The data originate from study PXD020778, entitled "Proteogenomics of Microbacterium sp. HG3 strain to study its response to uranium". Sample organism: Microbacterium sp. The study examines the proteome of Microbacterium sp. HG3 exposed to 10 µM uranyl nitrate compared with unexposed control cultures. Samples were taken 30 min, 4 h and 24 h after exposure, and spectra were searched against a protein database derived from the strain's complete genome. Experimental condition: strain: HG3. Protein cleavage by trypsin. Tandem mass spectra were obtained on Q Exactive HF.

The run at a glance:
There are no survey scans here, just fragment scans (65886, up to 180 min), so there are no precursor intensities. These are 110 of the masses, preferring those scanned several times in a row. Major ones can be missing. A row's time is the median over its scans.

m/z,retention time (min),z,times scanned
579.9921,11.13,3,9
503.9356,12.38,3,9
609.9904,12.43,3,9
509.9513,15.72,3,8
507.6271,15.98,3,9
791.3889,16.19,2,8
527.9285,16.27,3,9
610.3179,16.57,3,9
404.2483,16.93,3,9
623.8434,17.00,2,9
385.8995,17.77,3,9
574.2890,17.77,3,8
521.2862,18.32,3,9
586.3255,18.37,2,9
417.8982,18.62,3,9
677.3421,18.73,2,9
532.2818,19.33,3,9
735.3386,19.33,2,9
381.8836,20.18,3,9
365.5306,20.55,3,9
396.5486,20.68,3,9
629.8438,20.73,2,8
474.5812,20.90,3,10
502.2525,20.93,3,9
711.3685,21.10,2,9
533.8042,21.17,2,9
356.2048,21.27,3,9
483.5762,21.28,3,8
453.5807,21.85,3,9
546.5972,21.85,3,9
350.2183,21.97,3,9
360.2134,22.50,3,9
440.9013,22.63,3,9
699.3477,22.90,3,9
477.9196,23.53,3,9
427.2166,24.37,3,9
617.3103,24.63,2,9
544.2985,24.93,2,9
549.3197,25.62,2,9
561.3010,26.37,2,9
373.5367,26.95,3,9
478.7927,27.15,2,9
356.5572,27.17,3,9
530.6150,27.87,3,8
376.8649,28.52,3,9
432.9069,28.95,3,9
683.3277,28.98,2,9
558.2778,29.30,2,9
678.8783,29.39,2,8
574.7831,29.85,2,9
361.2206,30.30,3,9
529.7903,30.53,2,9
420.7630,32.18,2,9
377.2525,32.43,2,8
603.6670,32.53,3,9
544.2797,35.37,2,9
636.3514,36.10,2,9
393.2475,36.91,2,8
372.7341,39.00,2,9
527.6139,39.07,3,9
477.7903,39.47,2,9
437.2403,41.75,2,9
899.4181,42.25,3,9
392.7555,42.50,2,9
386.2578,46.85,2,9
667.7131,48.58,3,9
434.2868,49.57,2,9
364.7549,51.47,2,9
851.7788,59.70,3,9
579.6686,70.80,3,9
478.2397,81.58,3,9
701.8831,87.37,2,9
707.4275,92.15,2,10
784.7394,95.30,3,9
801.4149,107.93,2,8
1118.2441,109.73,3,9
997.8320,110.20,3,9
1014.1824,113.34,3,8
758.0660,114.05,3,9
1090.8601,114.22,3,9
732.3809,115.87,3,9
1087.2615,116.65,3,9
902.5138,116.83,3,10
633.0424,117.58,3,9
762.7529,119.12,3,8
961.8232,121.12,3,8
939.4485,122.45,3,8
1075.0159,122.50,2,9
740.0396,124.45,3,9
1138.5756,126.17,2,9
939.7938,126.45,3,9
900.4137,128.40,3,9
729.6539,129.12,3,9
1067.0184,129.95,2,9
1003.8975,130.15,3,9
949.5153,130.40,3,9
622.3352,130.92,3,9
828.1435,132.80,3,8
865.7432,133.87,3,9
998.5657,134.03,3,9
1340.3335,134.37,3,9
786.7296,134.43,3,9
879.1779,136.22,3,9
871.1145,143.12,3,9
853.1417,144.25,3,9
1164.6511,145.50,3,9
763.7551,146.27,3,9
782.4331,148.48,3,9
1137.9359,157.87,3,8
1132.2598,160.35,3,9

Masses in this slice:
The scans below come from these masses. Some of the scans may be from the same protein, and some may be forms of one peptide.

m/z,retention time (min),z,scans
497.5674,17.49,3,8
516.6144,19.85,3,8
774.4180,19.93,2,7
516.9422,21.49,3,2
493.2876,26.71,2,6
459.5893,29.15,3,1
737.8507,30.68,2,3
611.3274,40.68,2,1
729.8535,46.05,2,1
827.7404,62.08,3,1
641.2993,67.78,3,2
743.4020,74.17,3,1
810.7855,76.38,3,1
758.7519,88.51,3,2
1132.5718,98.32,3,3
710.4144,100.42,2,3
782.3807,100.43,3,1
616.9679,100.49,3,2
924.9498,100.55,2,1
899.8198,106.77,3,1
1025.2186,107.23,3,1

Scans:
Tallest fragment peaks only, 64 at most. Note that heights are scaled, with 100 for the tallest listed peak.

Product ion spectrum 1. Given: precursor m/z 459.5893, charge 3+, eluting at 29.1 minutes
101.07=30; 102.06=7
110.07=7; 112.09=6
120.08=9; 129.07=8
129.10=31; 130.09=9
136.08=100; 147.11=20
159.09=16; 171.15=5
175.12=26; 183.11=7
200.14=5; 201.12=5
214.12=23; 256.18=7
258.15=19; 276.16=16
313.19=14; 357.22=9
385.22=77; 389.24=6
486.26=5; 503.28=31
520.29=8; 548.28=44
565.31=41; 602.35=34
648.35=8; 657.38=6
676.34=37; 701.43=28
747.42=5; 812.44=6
Rank 1: RVEYQVVNLEK (almost certain)
Protein: 50S ribosomal protein L15 (rplO, A0ACD4B4E9, Microbacterium maritypicum)
Assignments: {"147.11": "y1", "276.16": "y2", "389.24": "y3", "503.28": "y4", "602.35": "y5", "701.43": "y6", "256.18": "b2", "385.22": "b3", "548.28": "b4", "676.34": "b5", "129.10": "y1-H2O", "130.09": "y1-NH3", "258.15": "y2-H2O", "486.26": "y4-NH3", "357.22": "a3", "520.29": "a4", "648.35": "a5", "214.12": "int(VN)", "313.19": "int(VVN)", "101.07": "imm Q", "102.06": "imm E", "112.09": "imm R-NH3", "136.08": "imm Y"}

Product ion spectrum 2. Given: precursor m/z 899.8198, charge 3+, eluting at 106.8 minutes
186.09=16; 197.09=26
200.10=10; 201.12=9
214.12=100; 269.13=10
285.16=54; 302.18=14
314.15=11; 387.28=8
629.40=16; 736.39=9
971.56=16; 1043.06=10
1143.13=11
Rank 1: VNAQSLGSGELLLESLDRADLEVLR (highly likely)
Assignments: {"387.28": "y3", "629.40": "y5", "971.56": "y8", "1043.06": "y19 2+", "1143.13": "y21 2+", "214.12": "b2", "285.16": "b3", "197.09": "b2-NH3", "186.09": "int(NA)", "200.10": "int(AQ)", "201.12": "int(SL)", "314.15": "int(NAQ)"}

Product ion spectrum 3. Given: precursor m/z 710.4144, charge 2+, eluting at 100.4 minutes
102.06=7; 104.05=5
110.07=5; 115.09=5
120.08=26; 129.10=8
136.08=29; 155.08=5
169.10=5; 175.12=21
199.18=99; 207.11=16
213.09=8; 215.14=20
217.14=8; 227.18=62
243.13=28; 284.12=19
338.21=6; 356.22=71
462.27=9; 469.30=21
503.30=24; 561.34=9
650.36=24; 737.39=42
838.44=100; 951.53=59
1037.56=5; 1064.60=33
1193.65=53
Rank 1: LIELLTSFGASIR (almost certain)
Assignments: {"175.12": "y1", "503.30": "y5", "650.36": "y6", "737.39": "y7", "838.44": "y8", "951.53": "y9", "1064.60": "y10", "1193.65": "y11", "227.18": "b2", "356.22": "b3", "469.30": "b4", "338.21": "b3-H2O", "199.18": "a2", "215.14": "int(LT)", "243.13": "int(IE)", "102.06": "imm E", "120.08": "imm F"}

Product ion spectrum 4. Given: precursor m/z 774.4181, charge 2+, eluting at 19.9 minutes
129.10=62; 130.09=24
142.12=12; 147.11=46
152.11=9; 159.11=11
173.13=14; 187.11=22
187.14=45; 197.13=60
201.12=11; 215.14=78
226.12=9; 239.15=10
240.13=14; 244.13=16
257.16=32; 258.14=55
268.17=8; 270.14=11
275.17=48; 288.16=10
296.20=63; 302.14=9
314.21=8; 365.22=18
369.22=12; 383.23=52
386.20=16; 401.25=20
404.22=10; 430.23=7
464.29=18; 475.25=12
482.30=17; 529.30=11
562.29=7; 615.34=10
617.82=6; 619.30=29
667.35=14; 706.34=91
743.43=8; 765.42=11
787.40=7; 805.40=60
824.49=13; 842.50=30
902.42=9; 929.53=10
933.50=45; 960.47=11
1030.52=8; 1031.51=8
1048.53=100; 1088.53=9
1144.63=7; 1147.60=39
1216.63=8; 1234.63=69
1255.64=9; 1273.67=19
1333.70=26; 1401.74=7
Rank 1: LTVSVDKVSGSAEQK (almost certain)
Protein: 50S ribosomal protein L15 (rplO, A0ACD4B4E9, Microbacterium maritypicum)
Assignments: {"147.11": "y1", "275.17": "y2", "404.22": "y3", "475.25": "y4", "562.29": "y5", "619.30": "y6", "706.34": "y7", "805.40": "y8", "933.50": "y9", "1048.53": "y10", "1147.60": "y11", "1234.63": "y12", "617.82": "y12 2+", "1333.70": "y13", "667.35": "y13 2+", "215.14": "b2", "314.21": "b3", "615.34": "b6", "743.43": "b7", "842.50": "b8", "929.53": "b9", "1144.63": "b12", "1273.67": "b13", "129.10": "y1-H2O", "130.09": "y1-NH3", "257.16": "y2-H2O", "258.14": "y2-NH3", "386.20": "y3-H2O", "787.40": "y8-H2O", "1030.52": "y10-H2O", "1031.51": "y10-NH3", "197.13": "b2-H2O", "296.20": "b3-H2O", "383.23": "b4-H2O", "482.30": "b5-H2O", "824.49": "b8-H2O", "187.14": "a2", "765.42": "precursor-H2O 2+", "159.11": "int(VS-CO)", "173.13": "int(TV-CO)", "187.11": "int(VS)", "201.12": "int(TV)", "244.13": "int(DK)", "270.14": "int(TVS-H2O)", "288.16": "int(TVS)", "302.14": "int(SVD)", "430.23": "int(SVDK)"}

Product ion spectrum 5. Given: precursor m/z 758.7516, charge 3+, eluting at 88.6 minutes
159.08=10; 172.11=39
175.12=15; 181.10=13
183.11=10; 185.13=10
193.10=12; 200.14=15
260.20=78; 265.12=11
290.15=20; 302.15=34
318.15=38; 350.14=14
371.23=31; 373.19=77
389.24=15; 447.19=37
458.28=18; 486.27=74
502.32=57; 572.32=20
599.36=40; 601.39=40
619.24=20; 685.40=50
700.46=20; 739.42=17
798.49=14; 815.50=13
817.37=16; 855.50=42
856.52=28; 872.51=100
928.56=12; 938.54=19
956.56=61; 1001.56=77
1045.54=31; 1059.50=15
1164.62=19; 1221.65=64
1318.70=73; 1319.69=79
Rank 1: KAPGFALLGTPGYEGDVVLELK (almost certain)
Protein: GTPase Obg (obg, A0A4Y3QMS2, Microbacterium testaceum)
Assignments: {"260.20": "y2", "389.24": "y3", "502.32": "y4", "601.39": "y5", "700.46": "y6", "815.50": "y7", "872.51": "y8", "1001.56": "y9", "1164.62": "y10", "1221.65": "y11", "1318.70": "y12", "200.14": "b2", "572.32": "b6", "685.40": "b7", "798.49": "b8", "855.50": "b9", "956.56": "b10", "371.23": "y3-H2O", "183.11": "b2-NH3", "938.54": "b10-H2O", "928.56": "a10", "159.08": "int(GT)", "185.13": "int(AL)", "302.15": "int(PGF)", "318.15": "int(PGY)", "350.14": "int(GYE)", "373.19": "int(APGF)", "447.19": "int(PGYE)", "486.27": "int(PGFAL)", "599.36": "int(PGFALL)", "619.24": "int(PGYEGD)"}

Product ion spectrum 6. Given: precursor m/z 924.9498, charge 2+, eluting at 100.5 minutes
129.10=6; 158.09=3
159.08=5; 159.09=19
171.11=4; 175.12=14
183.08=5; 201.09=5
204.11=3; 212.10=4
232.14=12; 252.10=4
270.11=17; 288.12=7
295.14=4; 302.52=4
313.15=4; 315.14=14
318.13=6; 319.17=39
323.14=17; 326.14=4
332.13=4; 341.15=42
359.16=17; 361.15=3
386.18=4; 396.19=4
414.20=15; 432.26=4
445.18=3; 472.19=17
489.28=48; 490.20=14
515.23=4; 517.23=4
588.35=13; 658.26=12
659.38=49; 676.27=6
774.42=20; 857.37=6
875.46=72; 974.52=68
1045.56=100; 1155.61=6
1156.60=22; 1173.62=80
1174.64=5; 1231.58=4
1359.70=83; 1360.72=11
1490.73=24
Rank 1: EASAMWQAVTDAVGISGR (almost certain)
Protein: Zinc-dependent metalloprotease (PWF71_10885, A0AAJ5SHG7, Microbacterium maritypicum)
Assignments: {"175.12": "y1", "232.14": "y2", "319.17": "y3", "432.26": "y4", "489.28": "y5", "588.35": "y6", "659.38": "y7", "774.42": "y8", "875.46": "y9", "974.52": "y10", "1045.56": "y11", "1173.62": "y12", "1359.70": "y13", "1490.73": "y14", "201.09": "b2", "288.12": "b3", "359.16": "b4", "490.20": "b5", "676.27": "b6", "158.09": "y1-NH3", "1155.61": "y12-H2O", "1156.60": "y12-NH3", "183.08": "b2-H2O", "270.11": "b3-H2O", "341.15": "b4-H2O", "472.19": "b5-H2O", "658.26": "b6-H2O", "857.37": "b8-H2O", "159.08": "int(AS)", "171.11": "int(AV)", "315.14": "int(WQ)", "318.13": "int(MW)", "361.15": "int(ASAM)", "386.18": "int(WQA)", "159.09": "imm W"}

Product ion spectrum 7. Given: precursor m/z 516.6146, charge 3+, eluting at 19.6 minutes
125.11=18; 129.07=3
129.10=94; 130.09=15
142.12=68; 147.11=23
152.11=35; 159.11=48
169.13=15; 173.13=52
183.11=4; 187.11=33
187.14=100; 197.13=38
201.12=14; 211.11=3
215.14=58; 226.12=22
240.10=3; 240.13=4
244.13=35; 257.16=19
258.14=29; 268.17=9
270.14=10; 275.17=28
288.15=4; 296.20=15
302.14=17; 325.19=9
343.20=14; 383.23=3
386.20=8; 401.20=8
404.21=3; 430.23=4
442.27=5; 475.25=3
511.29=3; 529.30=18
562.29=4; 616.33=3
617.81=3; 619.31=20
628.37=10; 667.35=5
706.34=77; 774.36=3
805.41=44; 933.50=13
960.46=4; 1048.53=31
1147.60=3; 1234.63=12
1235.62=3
Same neutral mass as scan 4, at another charge and at about the same time. Recurring here: scan 4's y7, y8, y9, y10, y11, y12, y12 2+ and y13 2+.
Rank 1: LTVSVDKVSGSAEQK (almost certain)
Protein: 50S ribosomal protein L15 (rplO, A0ACD4B4E9, Microbacterium maritypicum)
Assignments: {"147.11": "y1", "275.17": "y2", "404.21": "y3", "475.25": "y4", "562.29": "y5", "619.31": "y6", "706.34": "y7", "805.41": "y8", "933.50": "y9", "1048.53": "y10", "1147.60": "y11", "1234.63": "y12", "617.81": "y12 2+", "667.35": "y13 2+", "215.14": "b2", "129.10": "y1-H2O", "130.09": "y1-NH3", "257.16": "y2-H2O", "258.14": "y2-NH3", "386.20": "y3-H2O", "197.13": "b2-H2O", "296.20": "b3-H2O", "383.23": "b4-H2O", "187.14": "a2", "159.11": "int(VS-CO)", "173.13": "int(TV-CO)", "183.11": "int(TV-H2O)", "187.11": "int(VS)", "201.12": "int(TV)", "244.13": "int(DK)", "270.14": "int(TVS-H2O)", "288.15": "int(TVS)", "302.14": "int(SVD)", "343.20": "int(VDK)", "401.20": "int(VSVD)", "430.23": "int(SVDK)", "442.27": "int(VDKV)"}

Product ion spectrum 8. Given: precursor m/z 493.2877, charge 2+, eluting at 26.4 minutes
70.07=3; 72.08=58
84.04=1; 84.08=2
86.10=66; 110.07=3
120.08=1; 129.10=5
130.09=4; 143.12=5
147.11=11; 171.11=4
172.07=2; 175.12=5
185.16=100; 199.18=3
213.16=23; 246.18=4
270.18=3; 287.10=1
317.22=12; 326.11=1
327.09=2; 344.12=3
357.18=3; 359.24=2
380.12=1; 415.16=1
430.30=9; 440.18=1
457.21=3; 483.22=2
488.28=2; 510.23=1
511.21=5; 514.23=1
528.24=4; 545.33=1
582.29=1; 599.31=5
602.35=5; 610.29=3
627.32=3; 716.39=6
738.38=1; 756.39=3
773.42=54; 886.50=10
Rank 1: VLGNGDIAVK (almost certain)
Protein: 50S ribosomal protein L15 (rplO, A0ACD4B4E9, Microbacterium maritypicum)
Assignments: {"147.11": "y1", "246.18": "y2", "317.22": "y3", "430.30": "y4", "545.33": "y5", "602.35": "y6", "716.39": "y7", "773.42": "y8", "886.50": "y9", "213.16": "b2", "270.18": "b3", "129.10": "y1-H2O", "130.09": "y1-NH3", "756.39": "y8-NH3", "185.16": "a2", "143.12": "int(LG-CO)", "171.11": "int(LG)", "172.07": "int(GN)", "287.10": "int(NGD)", "344.12": "int(GNGD)", "357.18": "int(GDIA)", "72.08": "imm V", "84.08": "imm K-NH3", "86.10": "imm L/I"}

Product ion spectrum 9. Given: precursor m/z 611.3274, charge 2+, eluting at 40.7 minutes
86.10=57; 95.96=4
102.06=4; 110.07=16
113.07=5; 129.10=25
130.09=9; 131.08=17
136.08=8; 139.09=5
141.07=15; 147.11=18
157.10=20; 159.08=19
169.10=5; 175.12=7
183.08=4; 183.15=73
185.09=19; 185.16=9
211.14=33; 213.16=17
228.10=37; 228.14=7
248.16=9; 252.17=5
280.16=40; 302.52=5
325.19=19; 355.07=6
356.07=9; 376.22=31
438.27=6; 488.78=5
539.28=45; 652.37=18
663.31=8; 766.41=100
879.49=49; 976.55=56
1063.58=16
Rank 1: ASSPINLYGATK (almost certain)
Assignments: {"147.11": "y1", "248.16": "y2", "376.22": "y4", "539.28": "y5", "652.37": "y6", "766.41": "y7", "879.49": "y8", "976.55": "y9", "488.78": "y9 2+", "1063.58": "y10", "159.08": "b2", "129.10": "y1-H2O", "130.09": "y1-NH3", "141.07": "b2-H2O", "228.10": "b3-H2O", "131.08": "a2", "157.10": "int(SP-CO)", "183.15": "int(PI-CO)", "185.09": "int(SP)", "211.14": "int(PI)", "228.14": "int(IN)", "325.19": "int(PIN)", "438.27": "int(PINL)", "86.10": "imm L/I", "136.08": "imm Y"}

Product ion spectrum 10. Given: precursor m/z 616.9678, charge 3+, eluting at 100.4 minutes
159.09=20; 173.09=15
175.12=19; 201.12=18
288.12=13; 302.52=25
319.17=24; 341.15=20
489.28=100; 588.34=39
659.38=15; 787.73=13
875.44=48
The same neutral mass as scan 6, at another charge and at about the same time. Recurring here: scan 6's b3, y1, y3, y5, y6, y7 and y9.
Rank 1: EASAMWQAVTDAVGISGR (highly likely)
Protein: Zinc-dependent metalloprotease (PWF71_10885, A0AAJ5SHG7, Microbacterium maritypicum)
Assignments: {"175.12": "y1", "319.17": "y3", "489.28": "y5", "588.34": "y6", "659.38": "y7", "875.44": "y9", "288.12": "b3", "341.15": "b4-H2O", "173.09": "a2", "201.12": "int(VT)", "159.09": "imm W"}

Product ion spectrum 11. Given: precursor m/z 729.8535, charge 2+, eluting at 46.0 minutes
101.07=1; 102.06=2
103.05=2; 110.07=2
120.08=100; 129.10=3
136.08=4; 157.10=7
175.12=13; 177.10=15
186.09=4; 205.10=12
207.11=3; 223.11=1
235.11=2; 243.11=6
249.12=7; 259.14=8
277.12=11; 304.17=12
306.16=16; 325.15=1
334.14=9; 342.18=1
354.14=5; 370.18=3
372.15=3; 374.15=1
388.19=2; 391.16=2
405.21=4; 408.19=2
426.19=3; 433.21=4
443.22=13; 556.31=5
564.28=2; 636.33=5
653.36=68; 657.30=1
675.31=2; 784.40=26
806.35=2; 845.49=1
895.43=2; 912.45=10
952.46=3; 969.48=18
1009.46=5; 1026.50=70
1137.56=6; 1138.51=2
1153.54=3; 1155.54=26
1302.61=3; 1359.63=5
Rank 1: VGFEGGQMPLHMR (almost certain)
Protein: 50S ribosomal protein L15 (rplO, A0ACD4B4E9, Microbacterium maritypicum)
Assignments: {"175.12": "y1", "306.16": "y2", "443.22": "y3", "556.31": "y4", "653.36": "y5", "784.40": "y6", "912.45": "y7", "969.48": "y8", "1026.50": "y9", "1155.54": "y10", "1302.61": "y11", "1359.63": "y12", "157.10": "b2", "304.17": "b3", "433.21": "b4", "675.31": "b7", "806.35": "b8", "1153.54": "b11", "426.19": "y3-NH3", "636.33": "y5-NH3", "895.43": "y7-NH3", "1009.46": "y9-NH3", "1138.51": "y10-NH3", "657.30": "b7-H2O", "129.10": "a2", "405.21": "a4", "177.10": "int(GF-CO)", "186.09": "int(GQ)", "205.10": "int(GF)", "243.11": "int(GGQ)", "249.12": "int(FE-CO)", "277.12": "int(FE)", "334.14": "int(GFE)", "372.15": "int(EGGQ)", "374.15": "int(GGQM)", "391.16": "int(GFEG)", "101.07": "imm Q", "102.06": "imm E", "110.07": "imm H", "120.08": "imm F"}

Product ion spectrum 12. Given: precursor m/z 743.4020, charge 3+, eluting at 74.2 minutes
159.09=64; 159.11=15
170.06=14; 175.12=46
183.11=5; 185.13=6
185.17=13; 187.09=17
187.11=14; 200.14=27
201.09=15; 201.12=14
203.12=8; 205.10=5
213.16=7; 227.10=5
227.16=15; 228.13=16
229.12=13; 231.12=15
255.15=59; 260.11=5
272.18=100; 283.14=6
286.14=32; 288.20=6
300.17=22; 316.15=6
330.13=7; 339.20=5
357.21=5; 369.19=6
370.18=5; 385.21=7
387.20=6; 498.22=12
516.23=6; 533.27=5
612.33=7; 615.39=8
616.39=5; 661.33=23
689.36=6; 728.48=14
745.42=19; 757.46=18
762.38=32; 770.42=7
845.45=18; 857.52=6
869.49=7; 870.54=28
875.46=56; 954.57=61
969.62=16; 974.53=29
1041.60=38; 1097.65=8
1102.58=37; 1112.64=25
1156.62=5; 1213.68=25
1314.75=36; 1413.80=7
Rank 1: WLSVEAEVTTASPEIAQLKR (almost certain)
Assignments: {"175.12": "y1", "615.39": "y5", "728.48": "y6", "857.52": "y7", "954.57": "y8", "1041.60": "y9", "1112.64": "y10", "1213.68": "y11", "1314.75": "y12", "1413.80": "y13", "300.17": "b2", "387.20": "b3", "200.14": "y3-NH3 2+", "369.19": "b3-H2O", "272.18": "a2", "159.11": "int(SV-CO)", "183.11": "int(LS-H2O)", "185.13": "int(IA)", "187.11": "int(SV)", "201.09": "int(EA)", "201.12": "int(LS)", "227.10": "int(PE)", "229.12": "int(VE)", "316.15": "int(SVE)", "330.13": "int(EAE)", "159.09": "imm W"}
Probable second peptide in the scan: GDLVQVITGATQER/2 at m/z 743.90, with b3 286.14, b4 385.21, y4 533.27, y6 661.33, y7 762.38, y8 875.46, y9 974.53, y10 1102.58

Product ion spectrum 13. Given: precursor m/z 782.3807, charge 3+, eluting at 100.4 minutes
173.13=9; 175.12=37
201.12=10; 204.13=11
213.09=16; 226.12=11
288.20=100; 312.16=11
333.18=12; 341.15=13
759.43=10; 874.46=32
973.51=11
Rank 1: ALTGTPQDVDMGWVDVDLVEGK (about even)
Assignments: {"204.13": "y2", "333.18": "y3", "759.43": "y7", "874.46": "y8", "973.51": "y9", "341.15": "int(PQD)"}

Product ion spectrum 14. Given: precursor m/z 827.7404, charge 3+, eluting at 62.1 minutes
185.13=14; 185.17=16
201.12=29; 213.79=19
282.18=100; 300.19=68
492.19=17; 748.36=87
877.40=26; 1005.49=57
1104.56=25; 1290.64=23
Rank 1: ISVLASEPC[+57.0215]YAWVKEPGSASSSR (highly likely)
Assignments: {"748.36": "y8", "877.40": "y9", "1005.49": "y10", "1104.56": "y11", "1290.64": "y12", "201.12": "b2", "300.19": "b3", "282.18": "b3-H2O", "492.19": "int(PC[+57.0215]YA)"}

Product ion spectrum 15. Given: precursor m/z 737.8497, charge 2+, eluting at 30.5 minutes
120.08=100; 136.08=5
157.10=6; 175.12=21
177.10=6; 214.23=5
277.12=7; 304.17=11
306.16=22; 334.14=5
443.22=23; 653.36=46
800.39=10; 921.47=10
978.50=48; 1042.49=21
Against scan 11, this peptide measures about 15.99 Da heavier. The peaks in common include that scan's b2, b3, y1, y2, y3 and y5. Moved by the same mass: scan 11's y6 to 800.39, y9 to 1042.49.
Rank 1: VGFEGGQM[+15.9949]PLHMR (almost certain)
Protein: 50S ribosomal protein L15 (rplO, A0ACD4B4E9, Microbacterium maritypicum)
Assignments: {"175.12": "y1", "306.16": "y2", "443.22": "y3", "653.36": "y5", "800.39": "y6", "1042.49": "y9", "157.10": "b2", "304.17": "b3", "921.47": "y8-CH4SO", "978.50": "y9-CH4SO", "277.12": "int(FE)", "334.14": "int(GFE)", "120.08": "imm F"}

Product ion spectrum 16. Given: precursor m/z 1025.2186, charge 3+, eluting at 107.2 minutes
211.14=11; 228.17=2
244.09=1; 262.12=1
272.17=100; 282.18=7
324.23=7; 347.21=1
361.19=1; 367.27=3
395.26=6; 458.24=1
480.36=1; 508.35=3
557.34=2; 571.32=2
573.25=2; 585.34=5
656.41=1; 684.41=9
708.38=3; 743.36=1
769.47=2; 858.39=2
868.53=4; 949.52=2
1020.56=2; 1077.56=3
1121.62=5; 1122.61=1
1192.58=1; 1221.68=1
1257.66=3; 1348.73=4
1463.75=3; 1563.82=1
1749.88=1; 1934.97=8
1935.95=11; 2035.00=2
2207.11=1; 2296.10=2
Rank 1: LAPLLGGFVPTGTTDAVDGAVTAQLHLADPR (highly likely)
Assignments: {"272.17": "y2", "458.24": "y4", "571.32": "y5", "708.38": "y6", "949.52": "y8", "1020.56": "y9", "1121.62": "y10", "1348.73": "y13", "1463.75": "y14", "282.18": "b3", "395.26": "b4", "508.35": "b5", "769.47": "b8", "868.53": "b9", "367.27": "a4", "480.36": "a5", "211.14": "int(PL)", "244.09": "int(DGA)", "262.12": "int(GGF)", "324.23": "int(PLL)", "361.19": "int(GGFV)", "573.25": "int(PTGTTD)", "585.34": "int(PLLGGF)"}

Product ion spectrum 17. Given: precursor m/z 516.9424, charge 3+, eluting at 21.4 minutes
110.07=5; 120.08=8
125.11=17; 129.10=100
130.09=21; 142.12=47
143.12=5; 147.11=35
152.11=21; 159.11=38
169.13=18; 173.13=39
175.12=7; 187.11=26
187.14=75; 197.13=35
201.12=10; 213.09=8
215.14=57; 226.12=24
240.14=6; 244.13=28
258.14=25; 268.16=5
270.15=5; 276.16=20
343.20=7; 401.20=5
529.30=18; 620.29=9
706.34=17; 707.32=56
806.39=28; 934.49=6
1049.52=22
Compared with scan 7, this peptide measures about 0.98 Da heavier. The peaks in common include that scan's b2 and y1. Shifted by that mass: that scan's y2 to 276.16, y6 to 620.29, y7 to 707.32, y8 to 806.39, y9 to 934.49.
Rank 1: LTVSVDKVSGSAEQ[+0.9840]K (almost certain)
Protein: 50S ribosomal protein L15 (rplO, A0ACD4B4E9, Microbacterium maritypicum)
Assignments: {"147.11": "y1", "276.16": "y2", "620.29": "y6", "707.32": "y7", "806.39": "y8", "934.49": "y9", "1049.52": "y10", "215.14": "b2", "129.10": "y1-H2O", "130.09": "y1-NH3", "258.14": "y2-H2O", "197.13": "b2-H2O", "187.14": "a2", "159.11": "int(VS-CO)", "173.13": "int(TV-CO)", "187.11": "int(VS)", "201.12": "int(TV)", "244.13": "int(DK)", "343.20": "int(VDK)", "401.20": "int(VSVD)"}

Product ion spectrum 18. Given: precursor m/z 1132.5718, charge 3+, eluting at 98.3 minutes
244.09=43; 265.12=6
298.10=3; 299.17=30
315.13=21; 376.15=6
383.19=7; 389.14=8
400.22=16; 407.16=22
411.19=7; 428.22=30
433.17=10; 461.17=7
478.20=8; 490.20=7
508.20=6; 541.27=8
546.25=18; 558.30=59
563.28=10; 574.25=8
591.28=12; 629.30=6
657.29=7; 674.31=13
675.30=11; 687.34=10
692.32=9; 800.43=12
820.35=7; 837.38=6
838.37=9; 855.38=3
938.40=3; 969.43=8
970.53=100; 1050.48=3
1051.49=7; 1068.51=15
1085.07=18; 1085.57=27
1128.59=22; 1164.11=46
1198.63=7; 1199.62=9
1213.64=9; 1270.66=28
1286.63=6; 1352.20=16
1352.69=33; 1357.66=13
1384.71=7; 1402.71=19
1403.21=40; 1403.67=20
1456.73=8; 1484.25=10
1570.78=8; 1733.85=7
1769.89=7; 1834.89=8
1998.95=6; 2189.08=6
Rank 1: LANEYTYNVASPFLAAERGELDGIIEPANTR with an M+1 precursor (highly likely)
Protein: Acyl-CoA carboxylase subunit beta (PWF71_05670, A0AAJ5VDB9, Microbacterium maritypicum)
Assignments: {"558.30": "y5", "687.34": "y6", "800.43": "y7", "970.53": "y9", "1085.57": "y10", "1198.63": "y11", "1384.71": "y13", "1085.07": "y20 2+", "1128.59": "y21 2+", "1164.11": "y22 2+", "1213.64": "y23 2+", "1270.66": "y24 2+", "1352.20": "y25 2+", "1402.71": "y26 2+", "1484.25": "y27 2+", "299.17": "b3", "428.22": "b4", "591.28": "b5", "692.32": "b6", "855.38": "b7", "969.43": "b8", "1068.51": "b9", "541.27": "y5-NH3", "411.19": "b4-NH3", "574.25": "b5-NH3", "674.31": "b6-H2O", "675.30": "b6-NH3", "837.38": "b7-H2O", "838.37": "b7-NH3", "1050.48": "b9-H2O", "1051.49": "b9-NH3", "400.22": "a4", "563.28": "a5", "244.09": "int(NE)", "265.12": "int(YT)", "315.13": "int(ANE)", "389.14": "int(NEY-H2O)", "407.16": "int(NEY)", "478.20": "int(ANEY)", "508.20": "int(NEYT)", "1352.69": "y25 2+ isotope", "1403.21": "y26 2+ isotope"}

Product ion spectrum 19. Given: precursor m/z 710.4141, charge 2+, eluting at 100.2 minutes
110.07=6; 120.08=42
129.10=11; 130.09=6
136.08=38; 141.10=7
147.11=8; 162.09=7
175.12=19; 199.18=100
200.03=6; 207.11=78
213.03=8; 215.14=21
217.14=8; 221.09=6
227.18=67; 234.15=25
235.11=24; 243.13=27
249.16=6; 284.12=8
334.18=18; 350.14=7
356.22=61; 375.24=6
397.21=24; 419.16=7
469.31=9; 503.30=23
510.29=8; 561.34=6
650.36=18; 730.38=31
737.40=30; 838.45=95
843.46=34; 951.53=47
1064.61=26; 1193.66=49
The same precursor as scan 3 and at about the same time. The peaks in common include scan 3's y1, y5, y6, y7, y8, y9, y10 and y11.
Rank 1: LIELLTSFGASIR (almost certain)
Assignments: {"175.12": "y1", "503.30": "y5", "650.36": "y6", "737.40": "y7", "838.45": "y8", "951.53": "y9", "1064.61": "y10", "1193.66": "y11", "227.18": "b2", "356.22": "b3", "469.31": "b4", "199.18": "a2", "215.14": "int(LT)", "243.13": "int(IE)", "120.08": "imm F"}
Probable second peptide in the scan: SFDNLLGYLYSK/2 at m/z 710.36, with y1 147.11, y2 234.15, b2 235.11, b3 350.14, y3 397.21, y4 510.29, y6 730.38, y7 843.46

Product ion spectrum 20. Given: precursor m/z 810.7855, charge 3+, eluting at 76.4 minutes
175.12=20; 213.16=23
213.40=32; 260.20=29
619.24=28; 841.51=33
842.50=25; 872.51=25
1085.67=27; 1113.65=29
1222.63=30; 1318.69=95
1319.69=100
Compared with scan 5, the neutral mass is about 156.10 Da heavier. The peaks in common include scan 5's y2, y8 and y12. Shifted by that mass: that scan's b7 to 841.51 (b8 here).
Rank 1: RKAPGFALLGTPGYEGDVVLELK (about even)
Protein: GTPase Obg (obg, A0A4Y3QMS2, Microbacterium testaceum), if the peptide is right
Assignments: {"260.20": "y2", "872.51": "y8", "1318.69": "y12", "841.51": "b8", "1319.69": "y12 isotope"}

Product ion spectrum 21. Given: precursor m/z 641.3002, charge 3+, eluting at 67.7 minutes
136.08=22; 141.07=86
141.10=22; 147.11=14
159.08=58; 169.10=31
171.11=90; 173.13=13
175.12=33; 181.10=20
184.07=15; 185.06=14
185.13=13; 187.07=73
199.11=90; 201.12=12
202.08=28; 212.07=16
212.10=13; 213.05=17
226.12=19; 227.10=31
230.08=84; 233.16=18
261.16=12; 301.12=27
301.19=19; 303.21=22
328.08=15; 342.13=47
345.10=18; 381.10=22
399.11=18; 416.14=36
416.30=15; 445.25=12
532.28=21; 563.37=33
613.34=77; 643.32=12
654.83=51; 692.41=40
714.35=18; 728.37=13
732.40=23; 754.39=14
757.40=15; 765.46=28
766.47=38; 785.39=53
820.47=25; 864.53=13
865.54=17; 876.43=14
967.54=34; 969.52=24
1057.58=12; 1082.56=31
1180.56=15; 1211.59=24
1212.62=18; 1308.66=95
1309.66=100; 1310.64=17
Rank 1: ADNDPTPEDFQEFLRK (almost certain)
Protein: Zinc-dependent metalloprotease (PWF71_10885, A0AAJ5SHG7, Microbacterium maritypicum)
Assignments: {"147.11": "y1", "303.21": "y2", "416.30": "y3", "563.37": "y4", "692.41": "y5", "820.47": "y6", "967.54": "y7", "1082.56": "y8", "1308.66": "y10", "654.83": "y10 2+", "187.07": "b2", "301.12": "b3", "416.14": "b4", "399.11": "b4-NH3", "159.08": "a2", "342.13": "int(PED)", "345.10": "int(DND)", "1309.66": "y10 isotope"}
Probable second peptide in the scan: IGRLPIDVPAGVTVSVNGR/3 at m/z 640.71, with b2 171.11, y1 175.12, y4 445.25, y5 532.28, y7 732.40, b7 765.46, b8 864.53

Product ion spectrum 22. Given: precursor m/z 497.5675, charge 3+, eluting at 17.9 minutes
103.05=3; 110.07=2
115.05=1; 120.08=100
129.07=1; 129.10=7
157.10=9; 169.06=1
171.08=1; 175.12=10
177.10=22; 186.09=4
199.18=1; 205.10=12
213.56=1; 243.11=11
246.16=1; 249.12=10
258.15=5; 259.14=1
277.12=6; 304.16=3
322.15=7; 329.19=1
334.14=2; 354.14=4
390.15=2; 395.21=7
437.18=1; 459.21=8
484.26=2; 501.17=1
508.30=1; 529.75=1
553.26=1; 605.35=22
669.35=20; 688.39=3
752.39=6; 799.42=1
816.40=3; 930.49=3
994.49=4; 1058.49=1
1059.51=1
Compared with scan 15, the neutral mass is about 16.00 Da heavier. Recurring here: scan 15's b2, b3 and y1. Shifted by that mass: that scan's y2 to 322.15, y3 to 459.21, y5 to 669.35, y9 to 1058.49.
Rank 1: VGFEGGQM[+15.9949]PLHM[+15.9949]R (almost certain)
Protein: 50S ribosomal protein L15 (rplO, A0ACD4B4E9, Microbacterium maritypicum)
Assignments: {"175.12": "y1", "322.15": "y2", "459.21": "y3", "669.35": "y5", "1058.49": "y9", "529.75": "y9 2+", "157.10": "b2", "304.16": "b3", "258.15": "y2-CH4SO", "395.21": "y3-CH4SO", "508.30": "y4-CH4SO", "605.35": "y5-CH4SO", "752.39": "y6-CH4SO", "994.49": "y9-CH4SO", "129.10": "a2", "115.05": "int(GG)", "177.10": "int(GF-CO)", "186.09": "int(GQ)", "205.10": "int(GF)", "243.11": "int(GGQ)", "249.12": "int(FE-CO)", "277.12": "int(FE)", "334.14": "int(GFE)", "390.15": "int(GGQM[+15.9949])", "110.07": "imm H", "120.08": "imm F"}

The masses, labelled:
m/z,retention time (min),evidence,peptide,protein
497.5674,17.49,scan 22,VGFEGGQM[+15.9949]PLHM[+15.9949]R,rplO
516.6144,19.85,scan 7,LTVSVDKVSGSAEQK,rplO
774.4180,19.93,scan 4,LTVSVDKVSGSAEQK,rplO
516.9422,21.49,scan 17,LTVSVDKVSGSAEQ[+0.9840]K,rplO
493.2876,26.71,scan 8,VLGNGDIAVK,rplO
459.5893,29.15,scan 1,RVEYQVVNLEK,rplO
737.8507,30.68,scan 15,VGFEGGQM[+15.9949]PLHMR,rplO
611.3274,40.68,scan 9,ASSPINLYGATK,-
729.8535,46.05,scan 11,VGFEGGQMPLHMR,rplO
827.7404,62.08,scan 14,ISVLASEPC[+57.0215]YAWVKEPGSASSSR,-
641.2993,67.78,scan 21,ADNDPTPEDFQEFLRK,Zinc-dependent metalloprotease (A0AAJ5SHG7)
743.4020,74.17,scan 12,WLSVEAEVTTASPEIAQLKR,-
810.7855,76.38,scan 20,RKAPGFALLGTPGYEGDVVLELK (uncertain),"obg, if the peptide is right"
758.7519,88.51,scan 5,KAPGFALLGTPGYEGDVVLELK,obg
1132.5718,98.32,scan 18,LANEYTYNVASPFLAAERGELDGIIEPANTR with an M+1 precursor,Acyl-CoA carboxylase subunit beta (A0AAJ5VDB9)
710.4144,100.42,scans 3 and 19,LIELLTSFGASIR,-
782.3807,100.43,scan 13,ALTGTPQDVDMGWVDVDLVEGK (uncertain),-
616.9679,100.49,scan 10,EASAMWQAVTDAVGISGR,Zinc-dependent metalloprotease (A0AAJ5SHG7)
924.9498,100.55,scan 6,EASAMWQAVTDAVGISGR,Zinc-dependent metalloprotease (A0AAJ5SHG7)
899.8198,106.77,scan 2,VNAQSLGSGELLLESLDRADLEVLR,-
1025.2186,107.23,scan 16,LAPLLGGFVPTGTTDAVDGAVTAQLHLADPR,-

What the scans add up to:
- Scans 1, 4, 7, 8, 11, 15, 17 and 22: 4 peptides of 50S ribosomal protein L15 (rplO, A0ACD4B4E9, Microbacterium maritypicum). These scans cover residues 114-126, 138-148 and 178-202 of its 211 residues.
- Scans 6, 10 and 21: 2 peptides of Zinc-dependent metalloprotease (PWF71_10885, A0AAJ5SHG7, Microbacterium maritypicum). These scans cover residues 2-17 and 372-389 of its 469 residues.